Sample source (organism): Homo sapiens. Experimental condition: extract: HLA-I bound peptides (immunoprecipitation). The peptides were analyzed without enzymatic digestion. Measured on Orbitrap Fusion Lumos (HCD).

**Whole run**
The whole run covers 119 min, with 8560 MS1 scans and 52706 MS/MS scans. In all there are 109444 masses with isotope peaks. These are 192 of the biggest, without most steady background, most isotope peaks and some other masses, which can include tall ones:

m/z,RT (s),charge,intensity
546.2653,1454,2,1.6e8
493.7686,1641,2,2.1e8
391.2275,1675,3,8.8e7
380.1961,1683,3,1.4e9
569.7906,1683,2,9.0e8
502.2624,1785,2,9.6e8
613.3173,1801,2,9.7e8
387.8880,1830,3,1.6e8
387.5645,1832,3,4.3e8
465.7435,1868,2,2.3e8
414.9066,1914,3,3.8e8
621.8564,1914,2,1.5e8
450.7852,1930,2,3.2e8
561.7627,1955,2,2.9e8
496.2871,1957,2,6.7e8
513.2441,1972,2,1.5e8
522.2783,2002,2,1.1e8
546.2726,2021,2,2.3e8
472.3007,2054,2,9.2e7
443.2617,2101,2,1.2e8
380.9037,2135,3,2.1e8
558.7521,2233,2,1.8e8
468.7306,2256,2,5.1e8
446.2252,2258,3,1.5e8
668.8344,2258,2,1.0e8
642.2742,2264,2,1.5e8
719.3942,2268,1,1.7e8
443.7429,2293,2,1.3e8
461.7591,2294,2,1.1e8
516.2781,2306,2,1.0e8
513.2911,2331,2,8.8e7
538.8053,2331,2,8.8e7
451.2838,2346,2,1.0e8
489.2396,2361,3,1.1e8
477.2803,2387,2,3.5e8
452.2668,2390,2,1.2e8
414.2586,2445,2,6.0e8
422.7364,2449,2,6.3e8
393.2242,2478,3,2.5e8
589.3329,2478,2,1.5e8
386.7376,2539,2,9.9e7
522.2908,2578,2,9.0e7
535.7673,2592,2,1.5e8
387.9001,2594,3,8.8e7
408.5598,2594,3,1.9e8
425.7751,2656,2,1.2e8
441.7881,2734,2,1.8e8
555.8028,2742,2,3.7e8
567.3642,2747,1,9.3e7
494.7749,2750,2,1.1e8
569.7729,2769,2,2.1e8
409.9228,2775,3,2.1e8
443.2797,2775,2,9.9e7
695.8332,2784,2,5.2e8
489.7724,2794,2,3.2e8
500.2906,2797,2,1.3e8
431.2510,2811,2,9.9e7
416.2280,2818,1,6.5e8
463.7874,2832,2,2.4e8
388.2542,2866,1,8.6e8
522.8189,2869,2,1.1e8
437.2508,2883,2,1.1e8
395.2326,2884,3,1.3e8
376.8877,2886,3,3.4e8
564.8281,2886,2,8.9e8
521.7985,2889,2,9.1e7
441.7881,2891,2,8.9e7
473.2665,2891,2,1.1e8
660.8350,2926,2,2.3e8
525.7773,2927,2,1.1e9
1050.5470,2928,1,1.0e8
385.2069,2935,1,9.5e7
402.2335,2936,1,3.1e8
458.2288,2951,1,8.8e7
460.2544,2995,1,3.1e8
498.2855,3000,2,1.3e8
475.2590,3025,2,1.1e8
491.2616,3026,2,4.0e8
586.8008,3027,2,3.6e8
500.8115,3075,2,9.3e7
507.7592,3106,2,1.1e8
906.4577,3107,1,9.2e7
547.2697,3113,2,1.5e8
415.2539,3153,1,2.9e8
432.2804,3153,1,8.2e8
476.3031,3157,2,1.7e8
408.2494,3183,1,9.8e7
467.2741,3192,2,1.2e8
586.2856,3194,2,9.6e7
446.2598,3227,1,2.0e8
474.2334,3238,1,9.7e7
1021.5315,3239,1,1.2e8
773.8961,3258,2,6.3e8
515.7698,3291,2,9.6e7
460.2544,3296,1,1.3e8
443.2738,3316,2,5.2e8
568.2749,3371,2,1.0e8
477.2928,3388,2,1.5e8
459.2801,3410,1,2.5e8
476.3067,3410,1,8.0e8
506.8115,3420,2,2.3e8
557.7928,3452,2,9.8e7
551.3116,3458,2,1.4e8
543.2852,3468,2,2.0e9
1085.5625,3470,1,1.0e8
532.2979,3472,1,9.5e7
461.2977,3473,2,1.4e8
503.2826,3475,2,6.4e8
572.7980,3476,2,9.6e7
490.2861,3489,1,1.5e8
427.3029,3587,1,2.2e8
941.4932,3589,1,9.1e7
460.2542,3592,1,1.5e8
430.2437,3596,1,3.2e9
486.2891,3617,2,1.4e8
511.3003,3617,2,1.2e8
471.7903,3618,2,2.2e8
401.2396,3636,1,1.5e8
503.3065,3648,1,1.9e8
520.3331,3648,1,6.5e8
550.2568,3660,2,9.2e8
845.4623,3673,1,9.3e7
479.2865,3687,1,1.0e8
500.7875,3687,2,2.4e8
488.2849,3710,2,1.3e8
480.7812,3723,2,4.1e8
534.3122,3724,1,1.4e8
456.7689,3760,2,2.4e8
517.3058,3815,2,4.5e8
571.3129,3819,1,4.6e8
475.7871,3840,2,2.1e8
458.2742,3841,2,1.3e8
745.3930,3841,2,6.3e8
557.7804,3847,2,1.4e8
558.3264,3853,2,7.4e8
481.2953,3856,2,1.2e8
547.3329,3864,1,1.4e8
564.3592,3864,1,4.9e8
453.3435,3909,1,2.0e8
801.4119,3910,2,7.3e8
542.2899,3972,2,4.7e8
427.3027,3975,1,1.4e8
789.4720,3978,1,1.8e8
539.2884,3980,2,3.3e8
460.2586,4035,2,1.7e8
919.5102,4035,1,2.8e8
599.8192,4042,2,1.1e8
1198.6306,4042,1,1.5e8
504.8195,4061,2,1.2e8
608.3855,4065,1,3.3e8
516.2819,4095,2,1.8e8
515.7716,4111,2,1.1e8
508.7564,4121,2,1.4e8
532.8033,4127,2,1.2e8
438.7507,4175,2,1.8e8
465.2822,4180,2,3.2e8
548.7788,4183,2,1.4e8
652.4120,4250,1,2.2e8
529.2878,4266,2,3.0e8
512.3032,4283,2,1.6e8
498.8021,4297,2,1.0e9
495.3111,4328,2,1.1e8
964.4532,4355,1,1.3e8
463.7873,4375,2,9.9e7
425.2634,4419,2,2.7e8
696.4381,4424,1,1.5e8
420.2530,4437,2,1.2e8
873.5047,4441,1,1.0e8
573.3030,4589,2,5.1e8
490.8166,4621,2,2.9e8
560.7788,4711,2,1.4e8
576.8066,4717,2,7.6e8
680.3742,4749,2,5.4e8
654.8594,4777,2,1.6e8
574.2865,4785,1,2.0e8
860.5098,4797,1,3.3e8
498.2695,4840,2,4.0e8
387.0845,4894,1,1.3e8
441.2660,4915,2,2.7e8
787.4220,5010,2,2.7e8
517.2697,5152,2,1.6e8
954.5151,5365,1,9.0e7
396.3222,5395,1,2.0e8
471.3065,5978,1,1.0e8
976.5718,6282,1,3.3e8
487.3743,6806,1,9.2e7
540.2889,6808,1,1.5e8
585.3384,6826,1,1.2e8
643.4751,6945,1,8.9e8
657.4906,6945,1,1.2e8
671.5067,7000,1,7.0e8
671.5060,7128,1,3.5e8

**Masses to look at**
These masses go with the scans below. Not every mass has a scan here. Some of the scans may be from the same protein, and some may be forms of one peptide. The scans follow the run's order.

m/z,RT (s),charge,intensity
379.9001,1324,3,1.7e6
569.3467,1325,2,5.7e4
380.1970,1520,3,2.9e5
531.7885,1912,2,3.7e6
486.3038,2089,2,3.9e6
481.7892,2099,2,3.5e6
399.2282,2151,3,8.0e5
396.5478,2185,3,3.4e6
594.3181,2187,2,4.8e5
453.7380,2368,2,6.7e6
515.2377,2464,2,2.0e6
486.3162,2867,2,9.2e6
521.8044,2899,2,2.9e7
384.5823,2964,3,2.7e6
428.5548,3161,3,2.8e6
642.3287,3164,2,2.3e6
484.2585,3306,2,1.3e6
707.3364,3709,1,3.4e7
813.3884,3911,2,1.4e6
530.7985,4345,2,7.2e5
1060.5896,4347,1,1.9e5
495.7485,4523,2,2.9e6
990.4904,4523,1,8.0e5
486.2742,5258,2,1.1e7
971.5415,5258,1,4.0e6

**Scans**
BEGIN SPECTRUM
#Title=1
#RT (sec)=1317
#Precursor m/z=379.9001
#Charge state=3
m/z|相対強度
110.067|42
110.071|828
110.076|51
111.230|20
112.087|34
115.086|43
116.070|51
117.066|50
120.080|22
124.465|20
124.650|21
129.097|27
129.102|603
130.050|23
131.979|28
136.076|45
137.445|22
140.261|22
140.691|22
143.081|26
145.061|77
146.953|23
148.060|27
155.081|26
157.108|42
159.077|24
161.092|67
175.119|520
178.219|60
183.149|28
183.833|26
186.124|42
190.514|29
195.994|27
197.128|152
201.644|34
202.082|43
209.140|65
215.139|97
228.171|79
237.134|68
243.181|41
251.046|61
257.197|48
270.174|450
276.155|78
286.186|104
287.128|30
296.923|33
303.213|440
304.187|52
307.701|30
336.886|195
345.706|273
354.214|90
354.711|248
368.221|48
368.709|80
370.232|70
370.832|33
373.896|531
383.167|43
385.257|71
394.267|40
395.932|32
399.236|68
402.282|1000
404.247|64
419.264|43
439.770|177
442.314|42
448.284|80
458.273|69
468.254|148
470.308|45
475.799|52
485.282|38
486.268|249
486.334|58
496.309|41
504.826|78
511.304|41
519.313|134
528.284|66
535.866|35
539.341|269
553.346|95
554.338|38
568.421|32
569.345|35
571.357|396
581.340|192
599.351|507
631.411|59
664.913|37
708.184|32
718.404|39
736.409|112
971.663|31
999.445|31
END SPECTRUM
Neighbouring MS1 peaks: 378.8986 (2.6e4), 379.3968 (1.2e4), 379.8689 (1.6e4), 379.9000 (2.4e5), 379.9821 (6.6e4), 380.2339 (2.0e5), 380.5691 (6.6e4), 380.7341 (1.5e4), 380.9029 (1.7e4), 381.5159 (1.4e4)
Plausible peptides: {"EIRSIHVKR": "firm"}
Protein: Dynein axonemal assembly factor 9 (DNAAF9, Q5TEA3)
Peak identities: imm. H (110.071) | imm. R-17 (112.087) | y1-18 (157.108) | y1 (175.119) | y3^2 (201.644) | int HV-28 (209.140) | a2 (215.139) | int VK (228.171) | int HV (237.134) | y4^2 (270.174) | y2-17 (286.186) | y2 (303.213) | y8^3 (336.886) | b6^2 (368.709) | y6^2 (370.232) | parent-18^3 (373.896) | y3-17 (385.257) | b3 (399.236) | y3 (402.282) | y7-17^2 (439.770) | y7^2 (448.284) | a4 (458.273) | b4-18 (468.254) | int IRSI (470.308) | b4 (486.268) | y8-17^2 (496.309) | y8^2 (504.826) | y4 (539.341) | parent^2 (569.345) | a5 (571.357) | b5-18 (581.340) | b5 (599.351) | b6-18 (718.404) | b6 (736.409)

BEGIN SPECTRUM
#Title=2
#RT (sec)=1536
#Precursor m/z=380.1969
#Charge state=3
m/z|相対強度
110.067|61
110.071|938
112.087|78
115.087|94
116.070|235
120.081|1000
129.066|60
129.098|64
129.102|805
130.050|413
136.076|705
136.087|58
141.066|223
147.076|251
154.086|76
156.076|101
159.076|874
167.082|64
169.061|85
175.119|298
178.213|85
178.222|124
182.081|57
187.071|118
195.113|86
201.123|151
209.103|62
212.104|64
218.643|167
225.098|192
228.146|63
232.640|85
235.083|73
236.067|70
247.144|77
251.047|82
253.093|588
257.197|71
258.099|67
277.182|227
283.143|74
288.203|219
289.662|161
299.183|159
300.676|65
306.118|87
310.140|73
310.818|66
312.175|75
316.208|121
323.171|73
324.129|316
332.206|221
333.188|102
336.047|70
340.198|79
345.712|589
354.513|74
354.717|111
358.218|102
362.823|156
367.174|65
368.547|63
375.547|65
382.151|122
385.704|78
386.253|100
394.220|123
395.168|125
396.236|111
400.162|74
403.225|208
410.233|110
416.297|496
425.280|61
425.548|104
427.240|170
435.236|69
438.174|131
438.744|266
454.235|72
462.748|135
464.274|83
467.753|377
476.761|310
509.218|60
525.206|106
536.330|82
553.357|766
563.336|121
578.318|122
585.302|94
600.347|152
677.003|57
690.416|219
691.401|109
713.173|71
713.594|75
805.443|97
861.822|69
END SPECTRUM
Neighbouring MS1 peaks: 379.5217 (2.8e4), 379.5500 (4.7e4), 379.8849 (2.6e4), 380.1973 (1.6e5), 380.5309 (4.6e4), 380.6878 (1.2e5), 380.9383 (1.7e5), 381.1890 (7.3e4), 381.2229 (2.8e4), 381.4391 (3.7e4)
Plausible peptides: {"DAFDHHKLR": "firm"}
Protein: Kelch repeat and BTB domain-containing protein 7 (KBTBD7, Q8WVZ9)
Peak identities: imm. H (110.071) | imm. R-17 (112.087) | imm. F (120.081) | a2 (159.076) | b2-18 (169.061) | y1 (175.119) | b2 (187.071) | y4^2 (277.182) | y2 (288.203) | y5^2 (345.712) | y6-18^2 (394.220) | int FDH (400.162) | y6^2 (403.225) | y3 (416.297) | y7-18^2 (467.753) | y7^2 (476.761) | y4-17 (536.330) | y4 (553.357) | y5 (690.416) | y6 (805.443)

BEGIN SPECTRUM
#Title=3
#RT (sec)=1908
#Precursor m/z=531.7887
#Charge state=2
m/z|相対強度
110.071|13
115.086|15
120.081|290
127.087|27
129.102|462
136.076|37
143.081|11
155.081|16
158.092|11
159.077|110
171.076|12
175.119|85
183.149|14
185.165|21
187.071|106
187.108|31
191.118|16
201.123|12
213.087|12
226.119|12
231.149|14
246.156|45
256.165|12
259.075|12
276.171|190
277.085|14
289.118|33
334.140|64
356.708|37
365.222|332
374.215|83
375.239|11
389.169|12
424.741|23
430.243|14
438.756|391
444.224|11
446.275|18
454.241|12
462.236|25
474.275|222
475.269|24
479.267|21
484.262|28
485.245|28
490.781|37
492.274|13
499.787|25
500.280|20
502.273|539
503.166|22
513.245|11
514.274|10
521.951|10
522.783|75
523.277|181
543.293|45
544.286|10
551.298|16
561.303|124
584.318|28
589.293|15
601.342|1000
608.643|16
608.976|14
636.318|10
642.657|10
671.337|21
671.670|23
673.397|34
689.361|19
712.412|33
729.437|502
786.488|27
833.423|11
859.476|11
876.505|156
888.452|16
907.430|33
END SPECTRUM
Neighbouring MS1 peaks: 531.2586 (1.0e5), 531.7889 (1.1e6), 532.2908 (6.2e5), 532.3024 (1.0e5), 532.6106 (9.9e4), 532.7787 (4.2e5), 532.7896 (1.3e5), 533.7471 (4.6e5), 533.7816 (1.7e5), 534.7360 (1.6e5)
Plausible peptides: {"DAFKVQQAR": "firm"}
Protein: Far upstream element-binding protein 3 (FUBP3, Q96I24)
Peak identities: imm. F (120.081) | y1-17 (158.092) | a2 (159.077) | y1 (175.119) | b2 (187.071) | y2 (246.156) | int FK (276.171) | b3 (334.140) | y6-17^2 (356.708) | y6^2 (365.222) | y3 (374.215) | int FKV (375.239) | y7-17^2 (430.243) | y7^2 (438.756) | b4-18 (444.224) | int AFKV (446.275) | b4 (462.236) | y8^2 (474.275) | y4-18 (484.262) | y4-17 (485.245) | y4 (502.273) | parent-18^2 (522.783) | parent-17^2 (523.277) | b5-18 (543.293) | b5 (561.303) | y5-17 (584.318) | y5 (601.342) | b6 (689.361) | y6-17 (712.412) | y6 (729.437) | y7-17 (859.476) | y7 (876.505) | b8 (888.452)

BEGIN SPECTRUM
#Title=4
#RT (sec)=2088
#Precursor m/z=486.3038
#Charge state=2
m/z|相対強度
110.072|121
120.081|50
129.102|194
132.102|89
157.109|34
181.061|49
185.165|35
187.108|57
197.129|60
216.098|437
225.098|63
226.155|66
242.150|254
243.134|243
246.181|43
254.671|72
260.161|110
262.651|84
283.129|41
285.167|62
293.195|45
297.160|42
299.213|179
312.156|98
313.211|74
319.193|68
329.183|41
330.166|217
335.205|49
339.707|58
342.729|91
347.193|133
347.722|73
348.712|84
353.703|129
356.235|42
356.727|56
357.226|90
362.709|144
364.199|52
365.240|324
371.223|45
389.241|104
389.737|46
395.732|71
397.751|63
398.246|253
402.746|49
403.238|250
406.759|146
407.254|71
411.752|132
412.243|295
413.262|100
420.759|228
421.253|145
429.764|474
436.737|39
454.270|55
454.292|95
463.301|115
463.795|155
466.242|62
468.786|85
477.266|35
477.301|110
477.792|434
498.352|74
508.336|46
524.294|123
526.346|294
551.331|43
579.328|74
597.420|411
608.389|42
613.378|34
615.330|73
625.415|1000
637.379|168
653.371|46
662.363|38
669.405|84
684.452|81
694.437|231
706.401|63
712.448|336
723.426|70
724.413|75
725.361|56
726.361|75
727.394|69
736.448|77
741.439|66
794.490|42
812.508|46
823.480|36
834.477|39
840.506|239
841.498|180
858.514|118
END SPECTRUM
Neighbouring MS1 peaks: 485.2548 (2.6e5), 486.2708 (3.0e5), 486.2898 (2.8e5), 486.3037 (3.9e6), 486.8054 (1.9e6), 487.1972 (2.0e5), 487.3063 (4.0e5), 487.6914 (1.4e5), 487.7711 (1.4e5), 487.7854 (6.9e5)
Plausible peptides: {"RQKLVSQI": "firm"}
Protein: Mediator of RNA polymerase II transcription subunit 15 (MED15, Q96RN5)
Peak identities: y1 (132.102) | y2-18 (242.150) | y2-17 (243.134) | b4-18^2 (254.671) | y2 (260.161) | b2 (285.167) | b5^2 (313.211) | y3-18 (329.183) | y3-17 (330.166) | y3 (347.193) | b6-18^2 (347.722) | b6^2 (356.727) | b7-18^2 (411.752) | b7-17^2 (412.243) | b3 (413.262) | b7^2 (420.759) | parent-18^2 (477.301) | parent-17^2 (477.792) | a4 (498.352) | b4-18 (508.336) | b4 (526.346) | a5 (597.420) | b5-17 (608.389) | b5 (625.415) | a6 (684.452) | b6-18 (694.437) | b6 (712.448) | a7 (812.508) | b7-17 (823.480) | b7 (840.506)
Apparently also in the isolation window: HSIQIM[+15.9949]KV (2+, m/z 486.27): b2 (225.098) | y2 (246.181) | b4 (466.242) | b5 (579.328) | b6 (726.361) | y7 (834.477)

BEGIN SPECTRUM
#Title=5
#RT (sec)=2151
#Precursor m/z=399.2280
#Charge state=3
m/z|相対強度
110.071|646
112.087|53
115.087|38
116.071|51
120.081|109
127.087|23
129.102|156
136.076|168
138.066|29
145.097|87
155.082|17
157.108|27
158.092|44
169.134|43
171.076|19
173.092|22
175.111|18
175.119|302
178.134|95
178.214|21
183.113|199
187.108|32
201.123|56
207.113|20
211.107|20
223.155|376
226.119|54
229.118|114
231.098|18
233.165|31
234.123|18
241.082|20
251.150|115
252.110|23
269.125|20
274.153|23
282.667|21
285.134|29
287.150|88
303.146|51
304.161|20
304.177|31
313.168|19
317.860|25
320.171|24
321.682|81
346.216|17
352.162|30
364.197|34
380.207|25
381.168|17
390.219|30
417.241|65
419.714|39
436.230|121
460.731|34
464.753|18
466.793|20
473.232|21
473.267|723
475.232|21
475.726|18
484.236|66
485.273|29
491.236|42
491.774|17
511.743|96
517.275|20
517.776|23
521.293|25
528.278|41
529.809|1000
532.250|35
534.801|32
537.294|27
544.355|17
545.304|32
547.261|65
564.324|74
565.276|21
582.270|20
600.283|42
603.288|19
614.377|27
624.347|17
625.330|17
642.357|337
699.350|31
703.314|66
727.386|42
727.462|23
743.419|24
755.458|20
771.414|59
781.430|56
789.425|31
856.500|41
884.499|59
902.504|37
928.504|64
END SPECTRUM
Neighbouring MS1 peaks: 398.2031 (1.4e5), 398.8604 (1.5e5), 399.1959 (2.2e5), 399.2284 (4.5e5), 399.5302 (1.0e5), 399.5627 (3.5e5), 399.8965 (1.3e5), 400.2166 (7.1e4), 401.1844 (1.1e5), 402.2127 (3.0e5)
Plausible peptides: {"HIFRPQIER": "firm"}
Protein: Biorientation of chromosomes in cell division protein 1 (BOD1, Q96IK1)
Peak identities: imm. H (110.071) | imm. R-17 (112.087) | imm. F (120.081) | y1-18 (157.108) | y1-17 (158.092) | y1 (175.119) | a2 (223.155) | int PQ (226.119) | b2 (251.150) | y2 (304.161) | int FR (304.177) | y5-17^2 (313.168) | y5^2 (321.682) | b3-18 (380.207) | b6^2 (390.219) | y3 (417.241) | y7-17^2 (464.753) | y7^2 (473.267) | y8-17^2 (521.293) | y4-17 (528.278) | y8^2 (529.809) | b4-17 (537.294) | y4 (545.304) | y5-18 (624.347) | y5-17 (625.330) | y5 (642.357) | y6-17 (781.430) | y7-17 (928.504)

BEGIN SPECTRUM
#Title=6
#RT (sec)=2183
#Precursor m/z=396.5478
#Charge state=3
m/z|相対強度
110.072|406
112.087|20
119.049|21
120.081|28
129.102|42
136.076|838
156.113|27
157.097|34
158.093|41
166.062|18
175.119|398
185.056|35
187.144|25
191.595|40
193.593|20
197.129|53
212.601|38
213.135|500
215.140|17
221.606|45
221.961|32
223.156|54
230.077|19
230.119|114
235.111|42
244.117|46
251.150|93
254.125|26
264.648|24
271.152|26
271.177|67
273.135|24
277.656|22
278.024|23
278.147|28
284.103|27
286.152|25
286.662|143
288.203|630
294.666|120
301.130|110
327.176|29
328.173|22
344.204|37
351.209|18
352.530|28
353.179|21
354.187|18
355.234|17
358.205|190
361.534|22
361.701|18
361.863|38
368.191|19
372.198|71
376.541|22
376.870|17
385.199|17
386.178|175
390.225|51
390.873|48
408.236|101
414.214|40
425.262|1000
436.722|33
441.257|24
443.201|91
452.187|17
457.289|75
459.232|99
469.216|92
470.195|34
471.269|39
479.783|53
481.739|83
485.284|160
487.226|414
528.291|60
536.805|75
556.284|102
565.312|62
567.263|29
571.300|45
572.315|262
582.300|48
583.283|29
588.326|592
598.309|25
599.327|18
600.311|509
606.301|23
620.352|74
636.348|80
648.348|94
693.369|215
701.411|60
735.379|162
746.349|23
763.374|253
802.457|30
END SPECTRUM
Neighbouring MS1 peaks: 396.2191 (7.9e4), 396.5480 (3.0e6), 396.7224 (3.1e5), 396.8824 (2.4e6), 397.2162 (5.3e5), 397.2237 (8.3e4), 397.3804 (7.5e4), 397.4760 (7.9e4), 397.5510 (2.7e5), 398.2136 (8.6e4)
Plausible peptides: {"DNRTLYHLR": "firm"}
Protein: NADH dehydrogenase [ubiquinone] 1 alpha subcomplex subunit 10, mitochondrial (NDUFA10, O95299)
Peak identities: imm. H (110.072) | imm. R-17 (112.087) | imm. Y (136.076) | y1-17 (158.093) | y1 (175.119) | int TL-28 (187.144) | b3^2 (193.593) | int TL-18 (197.129) | y3^2 (213.135) | int TL (215.140) | int HL-28 (223.156) | b2 (230.077) | b4-18^2 (235.111) | b4^2 (244.117) | int HL (251.150) | int NR (271.152) | y2-17 (271.177) | int YH-28 (273.135) | y4-17^2 (286.152) | y2 (288.203) | y4^2 (294.666) | int YH (301.130) | y5^2 (351.209) | int NRT-18 (354.187) | y8^3 (358.205) | int NRT (372.198) | b3 (386.178) | parent-17^3 (390.873) | y3-17 (408.236) | int LYH (414.214) | y3 (425.262) | a4 (459.232) | b4-18 (469.216) | b4-17 (470.195) | y7-17^2 (471.269) | y7^2 (479.783) | int NRTL (485.284) | b4 (487.226) | y8-17^2 (528.291) | y8^2 (536.805) | y4-17 (571.300) | a5 (572.315) | b5-18 (582.300) | b5-17 (583.283) | y4 (588.326) | b5 (600.311) | y5 (701.411) | a6 (735.379) | b6-17 (746.349) | b6 (763.374) | y6 (802.457)

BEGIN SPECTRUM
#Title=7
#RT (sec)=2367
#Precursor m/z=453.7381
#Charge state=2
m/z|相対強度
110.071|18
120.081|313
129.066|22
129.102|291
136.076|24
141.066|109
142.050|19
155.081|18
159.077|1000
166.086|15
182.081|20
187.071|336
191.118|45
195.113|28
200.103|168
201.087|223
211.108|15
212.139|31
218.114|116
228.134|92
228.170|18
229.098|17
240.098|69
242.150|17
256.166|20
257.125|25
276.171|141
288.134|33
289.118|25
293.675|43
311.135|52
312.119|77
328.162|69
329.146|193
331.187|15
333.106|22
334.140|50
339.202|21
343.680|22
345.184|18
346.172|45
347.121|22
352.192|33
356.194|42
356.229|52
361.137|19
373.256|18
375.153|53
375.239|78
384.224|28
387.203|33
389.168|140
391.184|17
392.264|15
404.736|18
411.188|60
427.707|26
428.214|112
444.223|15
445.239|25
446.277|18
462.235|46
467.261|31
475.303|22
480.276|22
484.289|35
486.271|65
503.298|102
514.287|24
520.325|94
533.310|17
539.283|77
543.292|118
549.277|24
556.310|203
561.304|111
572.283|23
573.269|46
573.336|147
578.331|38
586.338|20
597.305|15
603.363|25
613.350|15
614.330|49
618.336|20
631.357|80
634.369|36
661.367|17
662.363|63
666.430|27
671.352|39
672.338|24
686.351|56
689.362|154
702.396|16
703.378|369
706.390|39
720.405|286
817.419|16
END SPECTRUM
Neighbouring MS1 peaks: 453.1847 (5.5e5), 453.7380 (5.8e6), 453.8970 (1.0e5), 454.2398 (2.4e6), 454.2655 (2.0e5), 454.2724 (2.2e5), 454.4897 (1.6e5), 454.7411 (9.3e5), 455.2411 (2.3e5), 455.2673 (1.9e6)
Compared with scan 3, this peptide measures about 156.10 Da lighter. Shared peaks include scan 3's b2, b3, b4, b5 and b6. Shifted by that mass: that scan's y3 to 218.114 (y2 here), y4 to 346.172 (y3 here), y5 to 445.239 (y4 here), y6 to 573.336 (y5 here), y7 to 720.405 (y6 here).
Plausible peptides: {"DAFKVQQA": "firm"}
Protein: Far upstream element-binding protein 3 (FUBP3, Q96I24)
Peak identities: imm. F (120.081) | a2 (159.077) | b2 (187.071) | y2-18 (200.103) | y2-17 (201.087) | y2 (218.114) | int VQ (228.134) | int KV (228.170) | int QQ (257.125) | int FK (276.171) | y3-18 (328.162) | y3-17 (329.146) | b3 (334.140) | b6^2 (345.184) | y3 (346.172) | y6-17^2 (352.192) | int VQQ (356.194) | int KVQ (356.229) | int FKV (375.239) | y4-17 (428.214) | b4-18 (444.223) | y4 (445.239) | int AFKV (446.277) | b4 (462.235) | int KVQQ (484.289) | int FKVQ (503.298) | a5 (533.310) | b5-18 (543.292) | y5-17 (556.310) | b5 (561.304) | y5 (573.336) | a6 (661.367) | b6-18 (671.352) | b6-17 (672.338) | b6 (689.362) | y6-17 (703.378) | y6 (720.405) | b7 (817.419)

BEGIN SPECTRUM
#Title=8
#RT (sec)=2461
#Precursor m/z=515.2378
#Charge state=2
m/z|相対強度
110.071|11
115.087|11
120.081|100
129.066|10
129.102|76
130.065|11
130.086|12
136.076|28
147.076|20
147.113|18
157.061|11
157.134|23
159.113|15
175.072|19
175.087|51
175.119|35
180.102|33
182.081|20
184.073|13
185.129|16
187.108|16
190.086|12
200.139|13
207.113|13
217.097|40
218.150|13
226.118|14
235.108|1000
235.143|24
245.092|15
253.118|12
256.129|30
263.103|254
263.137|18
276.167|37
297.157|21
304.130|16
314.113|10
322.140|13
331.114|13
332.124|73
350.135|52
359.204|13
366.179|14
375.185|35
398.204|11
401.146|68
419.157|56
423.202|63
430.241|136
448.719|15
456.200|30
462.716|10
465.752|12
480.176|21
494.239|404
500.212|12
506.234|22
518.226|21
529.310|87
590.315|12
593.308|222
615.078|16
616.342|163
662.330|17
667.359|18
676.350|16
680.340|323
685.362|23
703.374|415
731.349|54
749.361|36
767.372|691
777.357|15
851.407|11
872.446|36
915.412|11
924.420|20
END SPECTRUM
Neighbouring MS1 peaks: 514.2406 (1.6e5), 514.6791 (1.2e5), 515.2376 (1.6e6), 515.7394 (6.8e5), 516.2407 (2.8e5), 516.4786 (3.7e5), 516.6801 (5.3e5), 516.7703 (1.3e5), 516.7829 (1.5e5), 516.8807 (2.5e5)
Plausible peptides: {"DFSSVAM[+15.9949]TR": "firm"}
Protein: Kinesin-like protein KIF1B (KIF1B, O60333)
Peak identities: imm. F (120.081) | int SS-28 (147.076) | int SS-18 (157.061) | int SV-28 (159.113) | int SS (175.072) | y1 (175.119) | int SV (187.108) | a2 (235.108) | b2-18 (245.092) | b2 (263.103) | y2 (276.167) | y5^2 (297.157) | a3 (322.140) | b3-18 (332.124) | b3 (350.135) | y3-64 (359.204) | y7-18^2 (375.185) | b4-18 (419.157) | y3 (423.202) | y4-64 (430.241) | y8-18^2 (448.719) | y4 (494.239) | parent-18^2 (506.234) | b5-18 (518.226) | y5-64 (529.310) | y5 (593.308) | y6-64 (616.342) | y6-18 (662.330) | y6 (680.340) | y7-64 (703.374) | y7-18 (749.361) | y7 (767.372)

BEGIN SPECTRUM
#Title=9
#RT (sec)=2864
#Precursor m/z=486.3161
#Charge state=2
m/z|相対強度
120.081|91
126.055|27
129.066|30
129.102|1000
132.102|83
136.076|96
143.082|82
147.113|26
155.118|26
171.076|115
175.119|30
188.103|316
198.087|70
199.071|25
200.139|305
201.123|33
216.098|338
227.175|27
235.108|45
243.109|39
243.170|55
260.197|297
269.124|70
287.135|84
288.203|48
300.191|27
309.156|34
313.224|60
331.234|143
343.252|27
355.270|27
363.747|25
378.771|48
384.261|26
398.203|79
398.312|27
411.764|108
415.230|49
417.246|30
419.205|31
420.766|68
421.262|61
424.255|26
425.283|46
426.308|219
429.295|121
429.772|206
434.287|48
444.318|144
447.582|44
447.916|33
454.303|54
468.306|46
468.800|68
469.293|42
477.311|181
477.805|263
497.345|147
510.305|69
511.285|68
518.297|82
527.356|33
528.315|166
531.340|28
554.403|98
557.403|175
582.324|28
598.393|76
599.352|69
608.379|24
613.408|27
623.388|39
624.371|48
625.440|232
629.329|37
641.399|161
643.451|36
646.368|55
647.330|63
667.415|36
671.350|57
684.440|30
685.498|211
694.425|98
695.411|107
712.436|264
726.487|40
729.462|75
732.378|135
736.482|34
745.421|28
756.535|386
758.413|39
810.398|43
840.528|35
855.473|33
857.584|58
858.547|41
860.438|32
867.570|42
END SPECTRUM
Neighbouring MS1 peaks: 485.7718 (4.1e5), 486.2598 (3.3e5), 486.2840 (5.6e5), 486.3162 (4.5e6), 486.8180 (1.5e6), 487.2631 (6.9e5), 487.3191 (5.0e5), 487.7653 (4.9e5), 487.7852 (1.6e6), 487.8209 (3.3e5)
Plausible peptides: {"NTAKILAKL": "firm"}
Protein: Aldehyde dehydrogenase family 3 member A2 (ALDH3A2, P51648)
Peak identities: y1 (132.102) | a2 (188.103) | b2-18 (198.087) | b2-17 (199.071) | int AK (200.139) | b2 (216.098) | int IL (227.175) | y2-17 (243.170) | y2 (260.197) | b3-18 (269.124) | b3 (287.135) | y3-18 (313.224) | y3 (331.234) | y6^2 (343.252) | int KIL (355.270) | y7^2 (378.771) | b4-17 (398.203) | b8-18^2 (411.764) | b4 (415.230) | b8^2 (420.766) | y4-18 (426.308) | y8^2 (429.295) | y4 (444.318) | parent-18^2 (477.311) | parent-17^2 (477.805) | b5-18 (510.305) | b5-17 (511.285) | b5 (528.315) | y5 (557.403) | a6 (613.408) | b6-18 (623.388) | b6-17 (624.371) | b6 (641.399) | a7 (684.440) | y6 (685.498) | b7-18 (694.425) | b7-17 (695.411) | b7 (712.436) | y7 (756.535) | b8 (840.528) | y8 (857.584)

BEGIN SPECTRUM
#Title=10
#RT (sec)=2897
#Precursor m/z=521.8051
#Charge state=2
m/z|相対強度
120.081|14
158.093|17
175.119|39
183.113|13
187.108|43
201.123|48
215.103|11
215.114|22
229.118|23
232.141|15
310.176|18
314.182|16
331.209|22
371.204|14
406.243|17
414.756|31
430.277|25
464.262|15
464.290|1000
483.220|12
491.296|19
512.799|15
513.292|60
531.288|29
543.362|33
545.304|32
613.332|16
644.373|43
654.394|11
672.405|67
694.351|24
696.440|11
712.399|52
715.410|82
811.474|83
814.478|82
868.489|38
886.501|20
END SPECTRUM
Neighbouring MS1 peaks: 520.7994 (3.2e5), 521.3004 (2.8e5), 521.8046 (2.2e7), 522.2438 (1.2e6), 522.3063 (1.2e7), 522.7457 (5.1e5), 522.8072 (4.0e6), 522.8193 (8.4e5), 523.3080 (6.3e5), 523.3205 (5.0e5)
Plausible peptides: {"DVRELVVGR": "firm"}
Protein: Kinesin-like protein KIF1B (KIF1B, O60333)
Peak identities: y1-17 (158.093) | y1 (175.119) | a2 (187.108) | b2 (215.103) | y2-17 (215.114) | y2 (232.141) | y3-17 (314.182) | y3 (331.209) | b3 (371.204) | y7^2 (414.756) | y4 (430.277) | y8^2 (464.290) | b4-17 (483.220) | parent-18^2 (512.799) | parent-17^2 (513.292) | y5 (543.362) | b5 (613.332) | y6-18 (654.394) | y6 (672.405) | b6 (712.399) | b7 (811.474) | b8 (868.489)
Apparently also in the isolation window: EVVAVRQEL (2+, m/z 521.80): b2 (229.118) | y4 (545.304) | y5 (644.373) | y6 (715.410) | y7 (814.478)

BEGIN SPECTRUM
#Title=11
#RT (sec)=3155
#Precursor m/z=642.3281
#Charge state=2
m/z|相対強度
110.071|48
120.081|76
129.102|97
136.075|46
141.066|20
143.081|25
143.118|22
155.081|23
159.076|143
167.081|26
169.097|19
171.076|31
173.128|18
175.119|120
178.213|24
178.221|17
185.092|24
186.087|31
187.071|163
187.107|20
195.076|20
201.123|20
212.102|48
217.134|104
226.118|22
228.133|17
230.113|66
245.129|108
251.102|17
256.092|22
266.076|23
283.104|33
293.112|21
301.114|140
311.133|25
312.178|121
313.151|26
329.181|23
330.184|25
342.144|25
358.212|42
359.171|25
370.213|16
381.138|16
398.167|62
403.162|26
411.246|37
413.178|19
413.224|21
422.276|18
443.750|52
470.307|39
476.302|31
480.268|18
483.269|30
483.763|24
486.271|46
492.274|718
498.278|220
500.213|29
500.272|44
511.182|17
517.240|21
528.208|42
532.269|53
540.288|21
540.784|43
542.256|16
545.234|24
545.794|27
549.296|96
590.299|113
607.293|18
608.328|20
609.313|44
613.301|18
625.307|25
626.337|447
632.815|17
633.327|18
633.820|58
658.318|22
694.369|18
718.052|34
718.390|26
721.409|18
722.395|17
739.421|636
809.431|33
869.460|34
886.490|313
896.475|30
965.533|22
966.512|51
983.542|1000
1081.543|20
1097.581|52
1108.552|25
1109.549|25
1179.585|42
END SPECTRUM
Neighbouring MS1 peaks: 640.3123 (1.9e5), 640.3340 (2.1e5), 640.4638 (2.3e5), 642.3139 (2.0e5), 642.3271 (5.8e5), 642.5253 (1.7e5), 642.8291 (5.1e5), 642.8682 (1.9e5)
Plausible peptides: {"DANPFLQSVHR": "firm"}
Protein: Mediator of RNA polymerase II transcription subunit 15 (MED15, Q96RN5)
Peak identities: imm. H (110.071) | imm. F (120.081) | a2 (159.076) | int SV-18 (169.097) | y1 (175.119) | int AN (186.087) | b2 (187.071) | int SV (187.107) | int NP (212.102) | int PF-28 (217.134) | int PF (245.129) | b3-18 (283.104) | b3 (301.114) | y2 (312.178) | int LQS (329.181) | int PFL (358.212) | int NPF (359.171) | y6^2 (370.213) | b4-17 (381.138) | b4 (398.167) | y3 (411.246) | y7^2 (443.750) | y4-18 (480.268) | y8-18^2 (483.269) | y8-17^2 (483.763) | int PFLQ (486.271) | y8^2 (492.274) | y4 (498.278) | a5 (517.240) | b5-17 (528.208) | y9-18^2 (540.288) | y9-17^2 (540.784) | b5 (545.234) | y9^2 (549.296) | y5-18 (608.328) | y5-17 (609.313) | y5 (626.337) | parent-18^2 (633.327) | parent-17^2 (633.820) | b6 (658.318) | y6-18 (721.409) | y6-17 (722.395) | y6 (739.421) | y7-17 (869.460) | y7 (886.490) | y8-18 (965.533) | y8-17 (966.512) | y8 (983.542) | y9 (1097.581)

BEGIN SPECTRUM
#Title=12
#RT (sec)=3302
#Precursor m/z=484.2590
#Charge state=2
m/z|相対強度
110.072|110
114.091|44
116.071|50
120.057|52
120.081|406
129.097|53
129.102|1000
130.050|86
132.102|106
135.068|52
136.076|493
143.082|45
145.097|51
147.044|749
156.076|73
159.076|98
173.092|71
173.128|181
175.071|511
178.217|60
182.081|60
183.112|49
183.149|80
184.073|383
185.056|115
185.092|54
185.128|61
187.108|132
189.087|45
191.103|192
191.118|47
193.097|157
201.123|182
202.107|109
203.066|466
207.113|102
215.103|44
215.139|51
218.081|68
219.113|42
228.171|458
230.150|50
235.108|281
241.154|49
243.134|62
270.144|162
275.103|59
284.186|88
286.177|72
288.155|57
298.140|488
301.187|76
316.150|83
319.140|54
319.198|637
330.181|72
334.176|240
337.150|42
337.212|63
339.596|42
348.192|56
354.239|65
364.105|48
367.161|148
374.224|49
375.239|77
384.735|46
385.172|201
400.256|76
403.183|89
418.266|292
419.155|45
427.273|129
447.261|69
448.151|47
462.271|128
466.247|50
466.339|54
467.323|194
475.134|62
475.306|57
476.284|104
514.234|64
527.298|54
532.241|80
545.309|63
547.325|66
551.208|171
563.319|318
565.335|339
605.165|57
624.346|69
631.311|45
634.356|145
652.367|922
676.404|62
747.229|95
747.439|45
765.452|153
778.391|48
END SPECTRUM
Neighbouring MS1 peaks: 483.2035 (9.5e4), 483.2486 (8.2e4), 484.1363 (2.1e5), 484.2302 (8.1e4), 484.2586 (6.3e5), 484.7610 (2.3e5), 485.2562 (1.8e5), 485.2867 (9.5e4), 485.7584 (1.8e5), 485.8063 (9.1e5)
Plausible peptides: {"DSLSFVKTA": "firm"}
Protein: Dynein axonemal assembly factor 9 (DNAAF9, Q5TEA3)
Peak identities: imm. F (120.081) | y2-18 (173.092) | a2 (175.071) | b2-18 (185.056) | y2 (191.103) | y4-17^2 (201.123) | b2 (203.066) | a3 (288.155) | b3-18 (298.140) | y3-18 (301.187) | b3 (316.150) | y3 (319.198) | int LSF-18 (330.181) | int SFV (334.176) | int LSF (348.192) | y7-18^2 (374.224) | int FVK (375.239) | b4-18 (385.172) | y4-18 (400.256) | b4 (403.183) | y4 (418.266) | int LSFV (447.261) | int SFVK (462.271) | int FVKT (476.284) | b5-18 (532.241) | y5-18 (547.325) | y5 (565.335) | b6-18 (631.311) | y6-18 (634.356) | y6 (652.367) | y7-18 (747.439) | y7 (765.452)

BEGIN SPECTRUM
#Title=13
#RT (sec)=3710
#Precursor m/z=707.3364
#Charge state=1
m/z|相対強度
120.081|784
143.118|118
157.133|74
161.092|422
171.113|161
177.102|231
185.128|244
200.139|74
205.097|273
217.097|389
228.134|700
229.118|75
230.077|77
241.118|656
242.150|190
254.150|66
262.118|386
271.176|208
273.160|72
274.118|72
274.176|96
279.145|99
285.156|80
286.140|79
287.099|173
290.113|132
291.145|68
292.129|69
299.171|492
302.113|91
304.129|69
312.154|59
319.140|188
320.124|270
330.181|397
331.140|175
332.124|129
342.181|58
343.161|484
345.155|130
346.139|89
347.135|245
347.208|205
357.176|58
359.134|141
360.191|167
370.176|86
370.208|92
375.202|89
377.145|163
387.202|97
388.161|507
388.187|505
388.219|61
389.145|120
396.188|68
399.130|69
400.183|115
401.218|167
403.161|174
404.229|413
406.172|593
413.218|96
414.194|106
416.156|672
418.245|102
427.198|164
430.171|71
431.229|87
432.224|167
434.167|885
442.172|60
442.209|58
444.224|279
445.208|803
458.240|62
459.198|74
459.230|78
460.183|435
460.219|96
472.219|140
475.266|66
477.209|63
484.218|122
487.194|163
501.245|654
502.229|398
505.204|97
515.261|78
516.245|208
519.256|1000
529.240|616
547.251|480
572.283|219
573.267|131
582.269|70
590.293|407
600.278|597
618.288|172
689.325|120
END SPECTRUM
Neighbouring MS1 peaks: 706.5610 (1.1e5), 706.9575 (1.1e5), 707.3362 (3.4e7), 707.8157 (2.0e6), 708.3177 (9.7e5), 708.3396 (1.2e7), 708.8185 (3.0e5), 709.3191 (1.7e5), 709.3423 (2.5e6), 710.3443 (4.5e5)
Plausible peptides: {"DGFGGLAA": "firm"}
Protein: Far upstream element-binding protein 3 (FUBP3, Q96I24)
Peak identities: imm. F (120.081) | y2 (161.092) | int GGL (228.134) | int GLA (242.150) | int GFG (262.118) | y3 (274.176) | a3 (292.129) | int GGLA (299.171) | int GFGG (319.140) | b3 (320.124) | b4-18 (359.134) | int FGGL (375.202) | b4 (377.145) | y5 (388.219) | a5 (406.172) | b5-18 (416.156) | b5 (434.167) | a6 (519.256) | b6-18 (529.240) | b6 (547.251) | a7 (590.293) | b7-18 (600.278) | b7 (618.288) | parent-18 (689.325)

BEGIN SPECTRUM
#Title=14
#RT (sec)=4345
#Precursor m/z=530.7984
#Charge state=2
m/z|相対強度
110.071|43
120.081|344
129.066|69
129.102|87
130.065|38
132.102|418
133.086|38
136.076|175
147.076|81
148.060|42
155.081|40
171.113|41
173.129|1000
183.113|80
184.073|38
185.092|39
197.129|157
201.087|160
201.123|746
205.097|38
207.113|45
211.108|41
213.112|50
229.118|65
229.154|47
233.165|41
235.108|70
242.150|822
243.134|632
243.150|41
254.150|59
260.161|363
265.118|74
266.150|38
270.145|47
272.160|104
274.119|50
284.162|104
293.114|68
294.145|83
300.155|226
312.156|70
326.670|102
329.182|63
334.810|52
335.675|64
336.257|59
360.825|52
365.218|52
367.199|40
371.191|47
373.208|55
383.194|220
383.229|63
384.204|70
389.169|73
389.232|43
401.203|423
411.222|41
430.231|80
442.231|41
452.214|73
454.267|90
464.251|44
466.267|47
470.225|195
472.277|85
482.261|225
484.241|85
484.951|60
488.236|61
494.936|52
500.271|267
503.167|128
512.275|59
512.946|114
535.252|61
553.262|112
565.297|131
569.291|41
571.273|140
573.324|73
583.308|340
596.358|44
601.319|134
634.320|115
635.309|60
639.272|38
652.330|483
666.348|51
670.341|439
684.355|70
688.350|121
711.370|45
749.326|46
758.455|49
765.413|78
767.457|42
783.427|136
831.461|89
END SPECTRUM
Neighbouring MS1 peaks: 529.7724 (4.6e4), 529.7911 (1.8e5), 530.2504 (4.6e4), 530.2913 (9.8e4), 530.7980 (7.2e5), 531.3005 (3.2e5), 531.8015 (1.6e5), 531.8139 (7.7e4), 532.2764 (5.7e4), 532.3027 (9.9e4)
Plausible peptides: {"TVAEVTSIQL": "firm"}
Protein: Endoplasmic reticulum mannosyl-oligosaccharide 1,2-alpha-mannosidase (MAN1B1, Q9UKM7)
Peak identities: y1 (132.102) | int VA (171.113) | a2 (173.129) | b2-18 (183.113) | int AE (201.087) | b2 (201.123) | int EV-18 (211.108) | int EV (229.118) | y2-18 (242.150) | y2-17 (243.134) | y2-18 isotope (243.150) | b3-18 (254.150) | y2 (260.161) | b3 (272.160) | int VAE (300.155) | int SIQ (329.182) | a4 (373.208) | b4-18 (383.194) | b4 (401.203) | int TSIQ (430.231) | a5 (472.277) | b5-18 (482.261) | b5 (500.271) | a6 (573.324) | b6-18 (583.308) | b6 (601.319) | b7-18 (670.341) | b7 (688.350) | b8-18 (783.427)

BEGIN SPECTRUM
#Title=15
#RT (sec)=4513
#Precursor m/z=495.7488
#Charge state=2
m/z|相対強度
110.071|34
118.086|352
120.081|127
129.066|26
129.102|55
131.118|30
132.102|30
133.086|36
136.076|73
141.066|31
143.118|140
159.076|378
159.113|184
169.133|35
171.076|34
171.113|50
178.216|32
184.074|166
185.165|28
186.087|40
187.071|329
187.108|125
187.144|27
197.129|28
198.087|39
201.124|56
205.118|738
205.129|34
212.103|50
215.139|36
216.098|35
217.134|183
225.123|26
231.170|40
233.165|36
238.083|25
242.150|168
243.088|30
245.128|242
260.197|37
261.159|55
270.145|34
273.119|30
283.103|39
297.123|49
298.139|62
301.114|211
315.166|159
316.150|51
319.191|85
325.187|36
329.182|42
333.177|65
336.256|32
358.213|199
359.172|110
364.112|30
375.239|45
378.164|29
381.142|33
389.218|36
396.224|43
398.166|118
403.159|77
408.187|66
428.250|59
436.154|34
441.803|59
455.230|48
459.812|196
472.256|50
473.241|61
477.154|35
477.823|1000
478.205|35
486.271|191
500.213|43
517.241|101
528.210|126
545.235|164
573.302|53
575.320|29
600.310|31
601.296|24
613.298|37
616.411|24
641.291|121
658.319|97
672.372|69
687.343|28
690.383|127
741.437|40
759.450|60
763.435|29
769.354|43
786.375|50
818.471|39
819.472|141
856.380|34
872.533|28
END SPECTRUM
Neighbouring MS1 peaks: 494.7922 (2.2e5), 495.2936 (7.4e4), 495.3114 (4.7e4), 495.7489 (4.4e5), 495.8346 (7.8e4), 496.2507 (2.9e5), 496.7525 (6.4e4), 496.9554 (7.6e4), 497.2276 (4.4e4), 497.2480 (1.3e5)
Against scan 11, the neutral mass is about 293.16 Da lighter. Recurring here: that scan's b2, b3, b4, b5 and b6. Moved by the same mass: scan 11's y3 to 118.086 (y1 here), y4 to 205.118 (y2 here), y5 to 333.177 (y3 here), y8 to 690.383 (y6 here).
Plausible peptides: {"DANPFLQSV": "firm"}
Protein: Mediator of RNA polymerase II transcription subunit 15 (MED15, Q96RN5)
Peak identities: y1 (118.086) | imm. F (120.081) | a2 (159.076) | b2 (187.071) | y2-18 (187.108) | y2 (205.118) | a3 (273.119) | b3-18 (283.103) | b3 (301.114) | y3-18 (315.166) | y3-17 (316.150) | int LQS (329.182) | y3 (333.177) | int PFL (358.213) | int NPF (359.172) | b4-17 (381.142) | int FLQ (389.218) | b4 (398.166) | y4-18 (428.250) | int NPFL (472.256) | int PFLQ (486.271) | a5 (517.241) | b5-17 (528.210) | b5 (545.235) | int PFLQS (573.302) | y5-18 (575.320) | b6-17 (641.291) | b6 (658.319) | y6-18 (672.372) | y6 (690.383) | b7-17 (769.354) | b7 (786.375) | b8-17 (856.380)

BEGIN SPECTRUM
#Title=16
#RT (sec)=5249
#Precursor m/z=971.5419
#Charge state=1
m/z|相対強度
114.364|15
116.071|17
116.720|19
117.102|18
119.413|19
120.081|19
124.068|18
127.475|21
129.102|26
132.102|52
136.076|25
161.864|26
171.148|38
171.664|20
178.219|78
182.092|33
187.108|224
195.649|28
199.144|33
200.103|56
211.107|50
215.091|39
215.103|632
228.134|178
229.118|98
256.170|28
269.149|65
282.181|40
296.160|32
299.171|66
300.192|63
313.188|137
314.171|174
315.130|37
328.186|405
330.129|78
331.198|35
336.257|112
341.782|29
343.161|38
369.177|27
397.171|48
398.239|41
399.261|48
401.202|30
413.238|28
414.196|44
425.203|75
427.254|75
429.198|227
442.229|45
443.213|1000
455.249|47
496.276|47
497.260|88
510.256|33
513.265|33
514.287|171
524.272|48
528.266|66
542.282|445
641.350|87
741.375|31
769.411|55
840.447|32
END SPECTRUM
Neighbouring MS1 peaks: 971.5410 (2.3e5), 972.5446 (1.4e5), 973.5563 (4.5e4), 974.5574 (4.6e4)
Plausible peptides: {"DVIDVVQAL": "firm"}
Protein: Dynein axonemal assembly factor 9 (DNAAF9, Q5TEA3)
Peak identities: y1 (132.102) | int VV-28 (171.148) | a2 (187.108) | int VV (199.144) | int QA (200.103) | b2 (215.103) | int VQ (228.134) | int ID (229.118) | int VQA (299.171) | a3 (300.192) | y3-18 (313.188) | int DVV (314.171) | b3 (328.186) | y3 (331.198) | int VVQA (398.239) | y4-17 (413.238) | b4-18 (425.203) | int VIDV (427.254) | int DVVQ (442.229) | b4 (443.213) | a5 (514.287) | b5-18 (524.272) | b5 (542.282) | b6 (641.350) | b7 (769.411) | b8 (840.447)

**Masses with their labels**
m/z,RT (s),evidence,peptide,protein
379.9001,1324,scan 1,EIRSIHVKR,DNAAF9
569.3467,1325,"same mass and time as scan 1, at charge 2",EIRSIHVKR,DNAAF9
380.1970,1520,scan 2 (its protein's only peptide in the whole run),DAFDHHKLR,KBTBD7 (rests on one peptide)
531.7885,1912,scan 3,DAFKVQQAR,FUBP3
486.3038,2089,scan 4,RQKLVSQI,MED15
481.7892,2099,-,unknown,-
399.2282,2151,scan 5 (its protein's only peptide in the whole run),HIFRPQIER,BOD1 (rests on one peptide)
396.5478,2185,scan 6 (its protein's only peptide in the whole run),DNRTLYHLR,NDUFA10 (rests on one peptide)
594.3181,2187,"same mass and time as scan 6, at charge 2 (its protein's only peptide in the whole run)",DNRTLYHLR,NDUFA10 (rests on one peptide)
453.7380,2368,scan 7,DAFKVQQA,FUBP3
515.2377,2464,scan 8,DFSSVAM[+15.9949]TR,KIF1B
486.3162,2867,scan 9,NTAKILAKL,ALDH3A2
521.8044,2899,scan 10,DVRELVVGR,KIF1B
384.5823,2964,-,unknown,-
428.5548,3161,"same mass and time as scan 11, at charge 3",DANPFLQSVHR,MED15
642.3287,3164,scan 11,DANPFLQSVHR,MED15
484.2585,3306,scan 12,DSLSFVKTA,DNAAF9
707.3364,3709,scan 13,DGFGGLAA,FUBP3
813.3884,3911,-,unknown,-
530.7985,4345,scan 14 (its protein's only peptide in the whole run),TVAEVTSIQL,MAN1B1 (rests on one peptide)
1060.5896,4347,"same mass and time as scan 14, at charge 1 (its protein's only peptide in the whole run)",TVAEVTSIQL,MAN1B1 (rests on one peptide)
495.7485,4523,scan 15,DANPFLQSV,MED15
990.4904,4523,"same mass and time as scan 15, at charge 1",DANPFLQSV,MED15
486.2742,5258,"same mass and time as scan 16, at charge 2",DVIDVVQAL,DNAAF9
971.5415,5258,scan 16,DVIDVVQAL,DNAAF9

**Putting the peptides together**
- Scans 1, 12 and 16: 3 peptides of Dynein axonemal assembly factor 9 (DNAAF9, Q5TEA3). These scans cover residues 445-453, 832-840 and 1104-1112 of its 1177 residues.
- Scans 3, 7 and 13: 3 peptides of Far upstream element-binding protein 3 (FUBP3, Q96I24). These scans cover residues 217-225 and 328-335 of its 572 residues.
- Scans 4, 11 and 15: 3 peptides of Mediator of RNA polymerase II transcription subunit 15 (MED15, Q96RN5). These scans cover residues 16-23 and 744-754 of its 788 residues.
- Scans 8 and 10: 2 peptides of Kinesin-like protein KIF1B (KIF1B, O60333). These scans cover residues 1045-1053 and 1310-1318 of its 1816 residues.